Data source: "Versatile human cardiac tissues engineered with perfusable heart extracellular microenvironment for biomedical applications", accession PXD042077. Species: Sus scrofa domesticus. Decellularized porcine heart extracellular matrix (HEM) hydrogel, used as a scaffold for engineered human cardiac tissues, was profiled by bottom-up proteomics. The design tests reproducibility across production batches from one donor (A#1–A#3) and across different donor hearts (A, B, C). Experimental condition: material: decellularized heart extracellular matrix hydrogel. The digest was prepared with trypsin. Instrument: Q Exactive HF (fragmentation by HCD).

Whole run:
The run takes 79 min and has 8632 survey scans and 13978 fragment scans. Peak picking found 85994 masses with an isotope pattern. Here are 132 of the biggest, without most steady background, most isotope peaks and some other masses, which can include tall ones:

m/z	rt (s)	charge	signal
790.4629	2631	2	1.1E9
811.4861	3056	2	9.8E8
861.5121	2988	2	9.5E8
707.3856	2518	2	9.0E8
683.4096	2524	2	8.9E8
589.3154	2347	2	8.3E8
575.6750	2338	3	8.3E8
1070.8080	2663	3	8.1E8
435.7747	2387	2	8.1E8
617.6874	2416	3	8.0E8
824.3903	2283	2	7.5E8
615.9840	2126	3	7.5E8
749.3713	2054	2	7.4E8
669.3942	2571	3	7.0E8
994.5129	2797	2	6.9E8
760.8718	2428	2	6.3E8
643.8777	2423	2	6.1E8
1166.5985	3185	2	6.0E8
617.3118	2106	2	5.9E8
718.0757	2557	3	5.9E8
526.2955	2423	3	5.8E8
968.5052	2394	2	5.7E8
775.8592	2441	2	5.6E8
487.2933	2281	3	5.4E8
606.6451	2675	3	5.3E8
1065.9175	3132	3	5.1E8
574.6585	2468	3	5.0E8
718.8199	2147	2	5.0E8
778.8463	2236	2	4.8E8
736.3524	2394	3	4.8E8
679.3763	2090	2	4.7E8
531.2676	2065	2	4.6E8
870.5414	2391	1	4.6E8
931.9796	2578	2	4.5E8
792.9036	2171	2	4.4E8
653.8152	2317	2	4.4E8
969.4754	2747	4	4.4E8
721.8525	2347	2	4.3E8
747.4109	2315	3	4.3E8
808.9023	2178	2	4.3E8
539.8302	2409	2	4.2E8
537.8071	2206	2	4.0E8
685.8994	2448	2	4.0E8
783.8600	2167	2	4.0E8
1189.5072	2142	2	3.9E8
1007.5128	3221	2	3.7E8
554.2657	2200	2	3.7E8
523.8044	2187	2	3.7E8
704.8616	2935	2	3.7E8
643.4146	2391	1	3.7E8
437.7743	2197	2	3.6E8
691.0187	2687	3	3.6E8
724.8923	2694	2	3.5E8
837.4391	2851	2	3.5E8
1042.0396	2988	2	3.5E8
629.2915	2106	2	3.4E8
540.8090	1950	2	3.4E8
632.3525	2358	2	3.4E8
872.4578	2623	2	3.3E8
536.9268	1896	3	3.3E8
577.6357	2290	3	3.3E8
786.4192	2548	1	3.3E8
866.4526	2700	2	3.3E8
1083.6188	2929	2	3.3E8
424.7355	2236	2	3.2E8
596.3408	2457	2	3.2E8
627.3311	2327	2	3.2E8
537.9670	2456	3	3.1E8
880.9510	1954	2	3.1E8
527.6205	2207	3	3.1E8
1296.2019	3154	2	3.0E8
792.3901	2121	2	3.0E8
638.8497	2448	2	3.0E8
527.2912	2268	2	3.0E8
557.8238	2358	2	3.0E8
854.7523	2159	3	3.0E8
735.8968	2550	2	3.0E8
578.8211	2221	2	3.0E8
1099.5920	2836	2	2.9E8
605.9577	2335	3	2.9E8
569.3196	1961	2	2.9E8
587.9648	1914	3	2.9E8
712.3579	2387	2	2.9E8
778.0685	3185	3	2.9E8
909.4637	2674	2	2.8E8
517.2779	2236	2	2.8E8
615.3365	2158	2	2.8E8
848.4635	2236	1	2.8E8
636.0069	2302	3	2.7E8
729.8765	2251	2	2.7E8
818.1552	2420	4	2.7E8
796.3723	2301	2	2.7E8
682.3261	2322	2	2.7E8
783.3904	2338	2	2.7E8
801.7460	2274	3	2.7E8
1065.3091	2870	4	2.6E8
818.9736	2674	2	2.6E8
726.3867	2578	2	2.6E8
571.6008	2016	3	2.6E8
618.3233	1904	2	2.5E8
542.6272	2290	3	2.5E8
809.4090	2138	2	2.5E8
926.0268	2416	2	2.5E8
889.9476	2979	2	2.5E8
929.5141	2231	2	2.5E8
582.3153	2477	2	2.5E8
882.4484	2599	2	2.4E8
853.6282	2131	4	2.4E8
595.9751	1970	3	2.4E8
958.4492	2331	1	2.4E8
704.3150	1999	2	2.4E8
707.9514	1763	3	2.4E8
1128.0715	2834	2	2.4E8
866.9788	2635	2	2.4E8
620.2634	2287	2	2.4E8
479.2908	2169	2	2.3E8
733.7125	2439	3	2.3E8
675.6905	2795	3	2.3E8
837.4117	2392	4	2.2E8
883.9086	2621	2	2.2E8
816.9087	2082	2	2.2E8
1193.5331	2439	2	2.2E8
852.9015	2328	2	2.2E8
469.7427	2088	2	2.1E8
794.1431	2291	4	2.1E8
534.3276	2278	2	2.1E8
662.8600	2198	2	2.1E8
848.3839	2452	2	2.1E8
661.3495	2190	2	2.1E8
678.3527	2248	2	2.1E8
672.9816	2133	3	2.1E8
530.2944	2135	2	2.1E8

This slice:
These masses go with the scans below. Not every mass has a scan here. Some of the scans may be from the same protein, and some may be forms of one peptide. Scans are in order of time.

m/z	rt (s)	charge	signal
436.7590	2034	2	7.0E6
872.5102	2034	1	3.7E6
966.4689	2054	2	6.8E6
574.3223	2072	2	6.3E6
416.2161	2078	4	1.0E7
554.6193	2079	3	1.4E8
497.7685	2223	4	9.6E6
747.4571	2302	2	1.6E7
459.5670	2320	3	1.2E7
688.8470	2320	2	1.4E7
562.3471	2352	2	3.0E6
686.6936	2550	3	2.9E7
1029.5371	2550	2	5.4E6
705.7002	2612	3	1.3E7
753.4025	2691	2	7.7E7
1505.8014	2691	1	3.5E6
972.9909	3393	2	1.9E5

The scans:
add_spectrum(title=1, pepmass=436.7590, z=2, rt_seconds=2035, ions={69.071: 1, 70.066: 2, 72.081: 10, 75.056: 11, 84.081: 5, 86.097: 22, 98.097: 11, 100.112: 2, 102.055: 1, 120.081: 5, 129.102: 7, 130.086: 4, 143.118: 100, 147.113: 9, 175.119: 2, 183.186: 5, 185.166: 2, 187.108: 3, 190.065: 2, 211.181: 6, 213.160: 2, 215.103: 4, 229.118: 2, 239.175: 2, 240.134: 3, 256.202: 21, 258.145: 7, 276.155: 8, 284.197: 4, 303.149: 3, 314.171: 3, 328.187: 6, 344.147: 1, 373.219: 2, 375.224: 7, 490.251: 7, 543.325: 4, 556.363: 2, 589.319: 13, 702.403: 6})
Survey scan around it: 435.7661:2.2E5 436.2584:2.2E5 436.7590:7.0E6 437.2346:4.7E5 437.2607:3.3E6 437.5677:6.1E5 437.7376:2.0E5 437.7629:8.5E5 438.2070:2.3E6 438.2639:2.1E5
Hits:
1. (+57.02)-ILVDVEK 90%
Source protein: Alpha-1,4 glucan phosphorylase (A0A4X1V5I1)
Peaks accounted for: y1 (147.113) | y2 (276.155) | y3 (375.224) | y4 (490.251) | y5 (589.319) | y6 (702.403) | b2 (284.197) | y1-H2O (129.102) | y1-NH3 (130.086) | y2-H2O (258.145) | a1 (143.118) | a2 (256.202) | internal LV-CO (185.166) | internal VD-CO (187.108) | internal LV (213.160) | internal VD (215.103) | internal VE (229.118) | internal VDV (314.171) | internal LVD (328.187) | internal DVE (344.147) | immonium V (72.081) | immonium K-NH3 (84.081) | immonium L/I (86.097) | immonium E (102.055)

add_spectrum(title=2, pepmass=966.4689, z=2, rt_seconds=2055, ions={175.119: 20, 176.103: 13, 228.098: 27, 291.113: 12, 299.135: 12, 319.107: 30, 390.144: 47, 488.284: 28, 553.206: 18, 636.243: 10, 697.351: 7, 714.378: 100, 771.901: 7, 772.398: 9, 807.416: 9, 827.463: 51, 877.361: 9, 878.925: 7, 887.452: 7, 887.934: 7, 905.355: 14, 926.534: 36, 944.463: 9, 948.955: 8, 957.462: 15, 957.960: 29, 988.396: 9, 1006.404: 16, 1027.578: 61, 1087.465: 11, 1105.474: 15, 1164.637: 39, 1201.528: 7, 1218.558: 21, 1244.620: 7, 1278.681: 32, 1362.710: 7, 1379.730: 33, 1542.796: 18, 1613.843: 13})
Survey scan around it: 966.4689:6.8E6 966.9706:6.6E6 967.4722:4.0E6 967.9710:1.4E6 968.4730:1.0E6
Hits:
1. (+57.02)-TC(+57.02)AYTNHTVLPEALER 80%
Source protein: Alpha-1,4 glucan phosphorylase (A0A4X1V5I1), if the peptide is right
Peaks accounted for: y1 (175.119) | y4 (488.284) | y6 (714.378) | y7 (827.463) | y8 (926.534) | y9 (1027.578) | y10 (1164.637) | y11 (1278.681) | y12 (1379.730) | y13 (1542.796) | y13++ (771.901) | y14 (1613.843) | y14++ (807.416) | b2 (319.107) | b3 (390.144) | b4 (553.206) | b7 (905.355) | b8 (1006.404) | b9 (1105.474) | b10 (1218.558) | y6-NH3 (697.351) | y12-NH3 (1362.710) | y15-NH3++ (878.925) | b5-H2O (636.243) | b8-H2O (988.396) | b9-H2O (1087.465) | b10-NH3 (1201.528) | a2 (291.113) | a7 (877.361) | prec-H2O++ (957.462) | prec-NH3++ (957.960) | y13++ isotope (772.398)

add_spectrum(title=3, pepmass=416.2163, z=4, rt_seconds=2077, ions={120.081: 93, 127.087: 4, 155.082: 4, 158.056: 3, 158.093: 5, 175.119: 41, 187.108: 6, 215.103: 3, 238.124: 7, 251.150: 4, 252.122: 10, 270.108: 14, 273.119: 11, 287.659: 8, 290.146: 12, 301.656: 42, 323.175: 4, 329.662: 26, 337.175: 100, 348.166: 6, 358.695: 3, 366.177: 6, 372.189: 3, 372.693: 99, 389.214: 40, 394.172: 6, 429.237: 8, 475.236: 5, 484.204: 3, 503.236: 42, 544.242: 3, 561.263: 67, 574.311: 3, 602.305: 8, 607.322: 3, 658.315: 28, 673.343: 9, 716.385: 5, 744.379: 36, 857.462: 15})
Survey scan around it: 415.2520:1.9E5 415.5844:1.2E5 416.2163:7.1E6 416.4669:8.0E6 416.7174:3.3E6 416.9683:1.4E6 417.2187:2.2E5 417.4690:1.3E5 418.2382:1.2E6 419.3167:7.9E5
Hits:
1. HLDHVAALFPGDVDR 99%
Source protein: Alpha-1,4 glucan phosphorylase (A0A4X1V5I1)
Peaks accounted for: y1 (175.119) | y2 (290.146) | y3 (389.214) | y5 (561.263) | y6 (658.315) | y6++ (329.662) | b2 (251.150) | b3 (366.177) | b4 (503.236) | b4++ (252.122) | b5 (602.305) | b5++ (301.656) | b6 (673.343) | b6++ (337.175) | b7 (744.379) | b7++ (372.693) | b8 (857.462) | b8++ (429.237) | y1-NH3 (158.093) | y2-NH3 (273.119) | y3-NH3 (372.189) | y5-NH3 (544.242) | b3-H2O (348.166) | a5 (574.311) | a7 (716.385) | internal PG-CO (127.087) | internal PG (155.082) | internal DV-CO (187.108) | internal DV (215.103) | internal PGD (270.108) | internal PGDVD (484.204) | immonium F (120.081)

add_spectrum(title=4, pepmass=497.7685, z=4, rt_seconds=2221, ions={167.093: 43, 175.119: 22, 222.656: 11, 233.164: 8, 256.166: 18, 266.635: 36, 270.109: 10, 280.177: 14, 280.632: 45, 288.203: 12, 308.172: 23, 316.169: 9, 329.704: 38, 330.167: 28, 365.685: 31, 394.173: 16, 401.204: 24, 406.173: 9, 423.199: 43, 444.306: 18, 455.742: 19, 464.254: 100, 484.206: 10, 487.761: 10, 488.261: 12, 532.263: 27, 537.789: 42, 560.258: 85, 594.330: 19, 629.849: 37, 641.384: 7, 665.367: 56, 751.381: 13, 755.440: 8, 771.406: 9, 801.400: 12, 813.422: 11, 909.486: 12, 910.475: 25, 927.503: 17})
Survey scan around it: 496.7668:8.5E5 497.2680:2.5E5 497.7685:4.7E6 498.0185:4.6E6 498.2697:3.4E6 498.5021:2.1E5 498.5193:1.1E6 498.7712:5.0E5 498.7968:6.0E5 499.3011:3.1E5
Hits:
1. (+57.02)-HLDHVAALFPGDVDRLR 65%
2. H(+57.02)LDHVAALFPGDVDRLR 10%
Source protein: Alpha-1,4 glucan phosphorylase (A0A4X1V5I1), if the peptide is right
Fragments explained for the leading candidate: y1 (175.119) | y2 (288.203) | y3 (444.306) | y3++ (222.656) | y5++ (329.704) | y8 (927.503) | y8++ (464.254) | y9++ (537.789) | y10++ (594.330) | y11++ (629.849) | y12++ (665.367) | b2 (308.172) | b3 (423.199) | b4 (560.258) | b4++ (280.632) | b5++ (330.167) | b6++ (365.685) | b7 (801.400) | b7++ (401.204) | y7-NH3 (813.422) | y8-H2O (909.486) | y8-NH3 (910.475) | y8-NH3++ (455.742) | a1 (167.093) | a2 (280.177) | a4 (532.263) | internal AAL (256.166) | internal PGD (270.109) | internal PGDVD (484.206)

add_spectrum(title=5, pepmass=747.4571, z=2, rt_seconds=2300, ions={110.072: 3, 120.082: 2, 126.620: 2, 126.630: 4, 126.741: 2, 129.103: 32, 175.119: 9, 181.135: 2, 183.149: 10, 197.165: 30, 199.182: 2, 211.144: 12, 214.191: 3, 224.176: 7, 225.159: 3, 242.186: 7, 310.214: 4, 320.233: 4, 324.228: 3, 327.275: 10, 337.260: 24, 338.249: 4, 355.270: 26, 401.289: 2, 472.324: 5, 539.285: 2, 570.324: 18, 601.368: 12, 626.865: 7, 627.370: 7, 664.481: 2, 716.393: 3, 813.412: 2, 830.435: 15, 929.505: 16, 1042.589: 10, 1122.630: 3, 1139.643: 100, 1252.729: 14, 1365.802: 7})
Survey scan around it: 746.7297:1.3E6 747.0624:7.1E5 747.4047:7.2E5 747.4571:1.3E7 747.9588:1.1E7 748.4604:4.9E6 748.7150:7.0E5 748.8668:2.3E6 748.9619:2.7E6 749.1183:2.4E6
Hits:
1. KLLPLVNDEALIR 99%
Source protein: Alpha-1,4 glucan phosphorylase (A0A4X1V5I1)
Peaks accounted for: y1 (175.119) | y3 (401.289) | y4 (472.324) | y5 (601.368) | y6 (716.393) | y7 (830.435) | y8 (929.505) | y9 (1042.589) | y10 (1139.643) | y10++ (570.324) | y11 (1252.729) | y11++ (626.865) | y12 (1365.802) | b2 (242.186) | b3 (355.270) | b6 (664.481) | y7-NH3 (813.412) | b2-H2O (224.176) | b2-NH3 (225.159) | b3-H2O (337.260) | b6-NH3++ (324.228) | a2 (214.191) | a3 (327.275) | internal LP-CO (183.149) | internal LP (211.144) | internal PLV (310.214) | internal PLVND (539.285) | y11++ isotope (627.370)

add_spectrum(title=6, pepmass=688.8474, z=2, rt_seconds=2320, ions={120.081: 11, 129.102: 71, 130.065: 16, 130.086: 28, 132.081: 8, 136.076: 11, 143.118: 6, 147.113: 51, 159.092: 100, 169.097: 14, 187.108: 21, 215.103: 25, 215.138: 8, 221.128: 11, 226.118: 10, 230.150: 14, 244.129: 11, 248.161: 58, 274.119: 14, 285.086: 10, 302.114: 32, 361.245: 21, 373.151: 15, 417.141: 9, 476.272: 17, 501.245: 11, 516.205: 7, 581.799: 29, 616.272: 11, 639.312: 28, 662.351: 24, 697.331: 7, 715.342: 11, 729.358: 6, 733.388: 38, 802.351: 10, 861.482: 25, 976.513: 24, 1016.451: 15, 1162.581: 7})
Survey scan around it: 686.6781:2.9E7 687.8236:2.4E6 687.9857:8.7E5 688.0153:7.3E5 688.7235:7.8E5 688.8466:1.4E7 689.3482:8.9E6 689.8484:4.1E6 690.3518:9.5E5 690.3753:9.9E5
Hits:
1. VDWDKAWDITK 99%
Source protein: Alpha-1,4 glucan phosphorylase (A0A4X1V5I1)
Peaks accounted for: y1 (147.113) | y2 (248.161) | y3 (361.245) | y4 (476.272) | y5 (662.351) | y6 (733.388) | y7 (861.482) | y8 (976.513) | y9 (1162.581) | y9++ (581.799) | y10++ (639.312) | b2 (215.103) | b4 (516.205) | b6 (715.342) | b8 (1016.451) | y1-H2O (129.102) | y1-NH3 (130.086) | y2-H2O (230.150) | b6-H2O (697.331) | a2 (187.108) | internal IT (215.138) | internal DK (244.129) | internal DW-CO (274.119) | internal DW (302.114) | internal AWD (373.151) | internal DWD (417.141) | internal WDKA (501.245) | immonium W (159.092)

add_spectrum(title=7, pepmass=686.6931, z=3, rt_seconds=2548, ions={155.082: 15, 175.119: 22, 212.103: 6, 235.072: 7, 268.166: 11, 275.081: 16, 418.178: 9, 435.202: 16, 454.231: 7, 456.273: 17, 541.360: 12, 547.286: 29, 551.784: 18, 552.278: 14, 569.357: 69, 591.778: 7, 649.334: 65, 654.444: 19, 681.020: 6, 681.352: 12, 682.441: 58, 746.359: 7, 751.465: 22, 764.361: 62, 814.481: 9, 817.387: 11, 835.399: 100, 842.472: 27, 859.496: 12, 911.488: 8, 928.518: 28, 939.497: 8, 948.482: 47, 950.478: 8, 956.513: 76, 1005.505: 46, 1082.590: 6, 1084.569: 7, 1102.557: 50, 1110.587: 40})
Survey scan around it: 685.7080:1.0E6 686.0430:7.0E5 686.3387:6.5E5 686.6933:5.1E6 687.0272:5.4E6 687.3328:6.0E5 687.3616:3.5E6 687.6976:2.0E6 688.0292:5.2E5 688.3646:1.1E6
Hits:
1. RWLLLC(+57.02)NPGLADTIMER 99%
Source protein: Alpha-1,4 glucan phosphorylase (A0A4X1V5I1)
Peaks accounted for: y1 (175.119) | y3 (435.202) | y5 (649.334) | y6 (764.361) | y7 (835.399) | y8 (948.482) | y9 (1005.505) | y10 (1102.557) | y10++ (551.784) | b3 (456.273) | b4 (569.357) | b5 (682.441) | b6 (842.472) | b7 (956.513) | b9 (1110.587) | y3-NH3 (418.178) | y7-H2O (817.387) | b7-NH3 (939.497) | b9-NH3++ (547.286) | a4 (541.360) | a5 (654.444) | a6 (814.481) | a7 (928.518) | a9 (1082.590) | prec-NH3+++ (681.020) | internal PG (155.082) | internal NP (212.103) | internal PGL (268.166) | internal C(+57.02)N (275.081) | internal PGLAD (454.231) | prec-NH3+++ isotope (681.352)

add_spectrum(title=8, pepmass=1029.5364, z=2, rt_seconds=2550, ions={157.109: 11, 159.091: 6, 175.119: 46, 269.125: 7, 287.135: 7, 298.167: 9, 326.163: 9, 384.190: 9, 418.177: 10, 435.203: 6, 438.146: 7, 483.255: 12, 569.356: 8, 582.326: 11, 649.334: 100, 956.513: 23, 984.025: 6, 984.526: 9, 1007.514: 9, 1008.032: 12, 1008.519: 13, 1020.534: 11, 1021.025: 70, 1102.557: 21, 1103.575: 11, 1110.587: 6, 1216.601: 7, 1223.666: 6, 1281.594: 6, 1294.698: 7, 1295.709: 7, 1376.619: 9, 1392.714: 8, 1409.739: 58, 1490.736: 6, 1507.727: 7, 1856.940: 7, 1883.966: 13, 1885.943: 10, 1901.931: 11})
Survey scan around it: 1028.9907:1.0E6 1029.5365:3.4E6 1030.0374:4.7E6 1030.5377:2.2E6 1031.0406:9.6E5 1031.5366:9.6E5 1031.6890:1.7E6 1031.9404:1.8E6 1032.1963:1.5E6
Same neutral mass as scan 7, in a different charge state and at about the same time. Shared peaks include scan 7's b4, b7, b9, y1, y3, y5 and y10.
Hits:
1. RWLLLC(+57.02)NPGLADTIMER 99%
Source protein: Alpha-1,4 glucan phosphorylase (A0A4X1V5I1)
Peaks accounted for: y1 (175.119) | y3 (435.203) | y5 (649.334) | y10 (1102.557) | y11 (1216.601) | y12 (1376.619) | b4 (569.356) | b7 (956.513) | b9 (1110.587) | b10 (1223.666) | b11 (1294.698) | b12 (1409.739) | b16 (1883.966) | y1-H2O (157.109) | y2-NH3 (287.135) | y3-NH3 (418.177) | b2-NH3 (326.163) | b12-NH3 (1392.714) | prec-H2O++ (1020.534) | prec-NH3++ (1021.025) | internal NPG (269.125) | immonium W (159.091) | b11 isotope (1295.709)

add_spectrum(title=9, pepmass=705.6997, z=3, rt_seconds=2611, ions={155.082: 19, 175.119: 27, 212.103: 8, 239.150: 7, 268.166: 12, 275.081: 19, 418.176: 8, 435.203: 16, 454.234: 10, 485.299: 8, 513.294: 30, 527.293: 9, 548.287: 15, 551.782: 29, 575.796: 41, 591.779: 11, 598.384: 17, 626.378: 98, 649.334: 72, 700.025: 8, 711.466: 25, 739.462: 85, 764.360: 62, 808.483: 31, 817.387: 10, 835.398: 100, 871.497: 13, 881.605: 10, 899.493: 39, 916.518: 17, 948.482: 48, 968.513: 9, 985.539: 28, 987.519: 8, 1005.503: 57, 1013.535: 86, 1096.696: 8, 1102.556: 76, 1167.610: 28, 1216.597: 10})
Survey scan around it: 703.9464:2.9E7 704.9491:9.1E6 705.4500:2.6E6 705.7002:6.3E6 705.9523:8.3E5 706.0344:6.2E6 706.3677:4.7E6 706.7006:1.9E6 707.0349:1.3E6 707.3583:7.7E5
Against scan 8, the neutral mass is about 57.02 Da heavier. The peaks in common include scan 8's y1, y3, y5, y10 and y11. Moved by the same mass: that scan's b4 to 626.378, b7 to 1013.535, b9 to 1167.610.
Hits:
1. (+57.02)-RWLLLC(+57.02)NPGLADTIMER 70%
Source protein: Alpha-1,4 glucan phosphorylase (A0A4X1V5I1), if the peptide is right
Peaks accounted for: y1 (175.119) | y3 (435.203) | y4 (548.287) | y5 (649.334) | y6 (764.360) | y7 (835.398) | y8 (948.482) | y9 (1005.503) | y10 (1102.556) | y10++ (551.782) | y11 (1216.597) | b3 (513.294) | b4 (626.378) | b5 (739.462) | b6 (899.493) | b7 (1013.535) | b9 (1167.610) | y3-NH3 (418.176) | y7-H2O (817.387) | b9-NH3++ (575.796) | a3 (485.299) | a4 (598.384) | a5 (711.466) | a6 (871.497) | a7 (985.539) | prec-NH3+++ (700.025) | internal PG (155.082) | internal NP (212.103) | internal PGL (268.166) | internal C(+57.02)N (275.081)

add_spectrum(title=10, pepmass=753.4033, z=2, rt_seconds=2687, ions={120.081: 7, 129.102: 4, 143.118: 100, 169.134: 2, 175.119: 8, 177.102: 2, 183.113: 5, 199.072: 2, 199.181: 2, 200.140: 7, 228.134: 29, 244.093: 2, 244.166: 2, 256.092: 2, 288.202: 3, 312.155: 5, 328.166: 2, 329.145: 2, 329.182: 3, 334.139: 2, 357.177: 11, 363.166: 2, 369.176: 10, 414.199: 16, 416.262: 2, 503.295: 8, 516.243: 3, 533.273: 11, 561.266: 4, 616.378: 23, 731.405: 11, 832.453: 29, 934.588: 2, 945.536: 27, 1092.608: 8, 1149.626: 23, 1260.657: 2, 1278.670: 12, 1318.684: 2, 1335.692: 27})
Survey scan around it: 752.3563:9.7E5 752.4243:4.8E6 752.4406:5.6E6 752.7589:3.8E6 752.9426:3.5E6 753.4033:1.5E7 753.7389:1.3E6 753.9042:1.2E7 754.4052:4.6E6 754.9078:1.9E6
Hits:
1. (+57.02)-IGEGFLTDLSQLR 85%
Source protein: Alpha-1,4 glucan phosphorylase (A0A4X1V5I1)
Peaks accounted for: y1 (175.119) | y2 (288.202) | y3 (416.262) | y4 (503.295) | y5 (616.378) | y6 (731.405) | y7 (832.453) | y8 (945.536) | y9 (1092.608) | y10 (1149.626) | y11 (1278.670) | y12 (1335.692) | b2 (228.134) | b3 (357.177) | b4 (414.199) | b5 (561.266) | y11-H2O (1260.657) | a1 (143.118) | a2 (200.140) | a3 (329.182) | a5 (533.273) | internal GEG (244.093) | internal EGF (334.139) | immonium F (120.081)

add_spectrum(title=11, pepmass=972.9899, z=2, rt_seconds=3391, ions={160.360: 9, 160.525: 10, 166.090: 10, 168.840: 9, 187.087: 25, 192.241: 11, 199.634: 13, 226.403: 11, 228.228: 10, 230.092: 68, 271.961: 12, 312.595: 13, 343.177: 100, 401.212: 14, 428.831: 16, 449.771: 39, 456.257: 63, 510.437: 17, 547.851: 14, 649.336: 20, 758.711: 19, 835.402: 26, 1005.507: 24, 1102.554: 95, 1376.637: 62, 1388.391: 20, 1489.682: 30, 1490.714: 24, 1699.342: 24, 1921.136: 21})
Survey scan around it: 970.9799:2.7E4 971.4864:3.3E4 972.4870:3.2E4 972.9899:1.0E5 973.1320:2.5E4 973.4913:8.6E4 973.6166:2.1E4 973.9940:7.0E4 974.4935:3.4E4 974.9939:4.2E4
Relative to scan 7, the neutral mass is about 113.09 Da lighter. Recurring here: scan 7's y5, y7, y9 and y10. Moved by the same mass: scan 7's b3 to 343.177 (b2 here), b4 to 456.257 (b3 here).
Hits:
1. (+43.01)-WLLLC(+57.02)NPGLADTIMER 90%
Source protein: Alpha-1,4 glucan phosphorylase (A0A4X1V5I1)
Peaks accounted for: y5 (649.336) | y7 (835.402) | y9 (1005.507) | y10 (1102.554) | y12 (1376.637) | b1 (230.092) | b2 (343.177) | b3 (456.257)

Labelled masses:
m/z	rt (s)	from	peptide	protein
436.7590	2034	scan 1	(+57.02)-ILVDVEK	Alpha-1,4 glucan phosphorylase (A0A4X1V5I1)
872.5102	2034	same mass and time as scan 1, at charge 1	(+57.02)-ILVDVEK	Alpha-1,4 glucan phosphorylase (A0A4X1V5I1)
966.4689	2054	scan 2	(+57.02)-TC(+57.02)AYTNHTVLPEALER (uncertain)	Alpha-1,4 glucan phosphorylase (A0A4X1V5I1), if the peptide is right
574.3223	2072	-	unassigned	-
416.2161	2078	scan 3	HLDHVAALFPGDVDR	Alpha-1,4 glucan phosphorylase (A0A4X1V5I1)
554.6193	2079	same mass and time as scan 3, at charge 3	HLDHVAALFPGDVDR	Alpha-1,4 glucan phosphorylase (A0A4X1V5I1)
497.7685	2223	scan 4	(+57.02)-HLDHVAALFPGDVDRLR (uncertain)	Alpha-1,4 glucan phosphorylase (A0A4X1V5I1), if the peptide is right
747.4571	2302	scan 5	KLLPLVNDEALIR	Alpha-1,4 glucan phosphorylase (A0A4X1V5I1)
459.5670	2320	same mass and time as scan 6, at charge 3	VDWDKAWDITK	Alpha-1,4 glucan phosphorylase (A0A4X1V5I1)
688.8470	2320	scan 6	VDWDKAWDITK	Alpha-1,4 glucan phosphorylase (A0A4X1V5I1)
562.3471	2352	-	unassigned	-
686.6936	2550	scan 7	RWLLLC(+57.02)NPGLADTIMER	Alpha-1,4 glucan phosphorylase (A0A4X1V5I1)
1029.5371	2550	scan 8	RWLLLC(+57.02)NPGLADTIMER	Alpha-1,4 glucan phosphorylase (A0A4X1V5I1)
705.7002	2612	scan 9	(+57.02)-RWLLLC(+57.02)NPGLADTIMER (uncertain)	Alpha-1,4 glucan phosphorylase (A0A4X1V5I1), if the peptide is right
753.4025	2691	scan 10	(+57.02)-IGEGFLTDLSQLR	Alpha-1,4 glucan phosphorylase (A0A4X1V5I1)
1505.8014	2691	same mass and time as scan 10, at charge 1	(+57.02)-IGEGFLTDLSQLR	Alpha-1,4 glucan phosphorylase (A0A4X1V5I1)
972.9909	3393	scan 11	(+43.01)-WLLLC(+57.02)NPGLADTIMER	Alpha-1,4 glucan phosphorylase (A0A4X1V5I1)

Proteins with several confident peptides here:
- Scans 1, 3, 5, 6, 7, 8, 10 and 11: 7 peptides of Alpha-1,4 glucan phosphorylase (A0A4X1V5I1). These scans cover residues 353-370, 411-425 and 491-533 of its 843 residues. Scans 2, 4 and 9 may belong here too.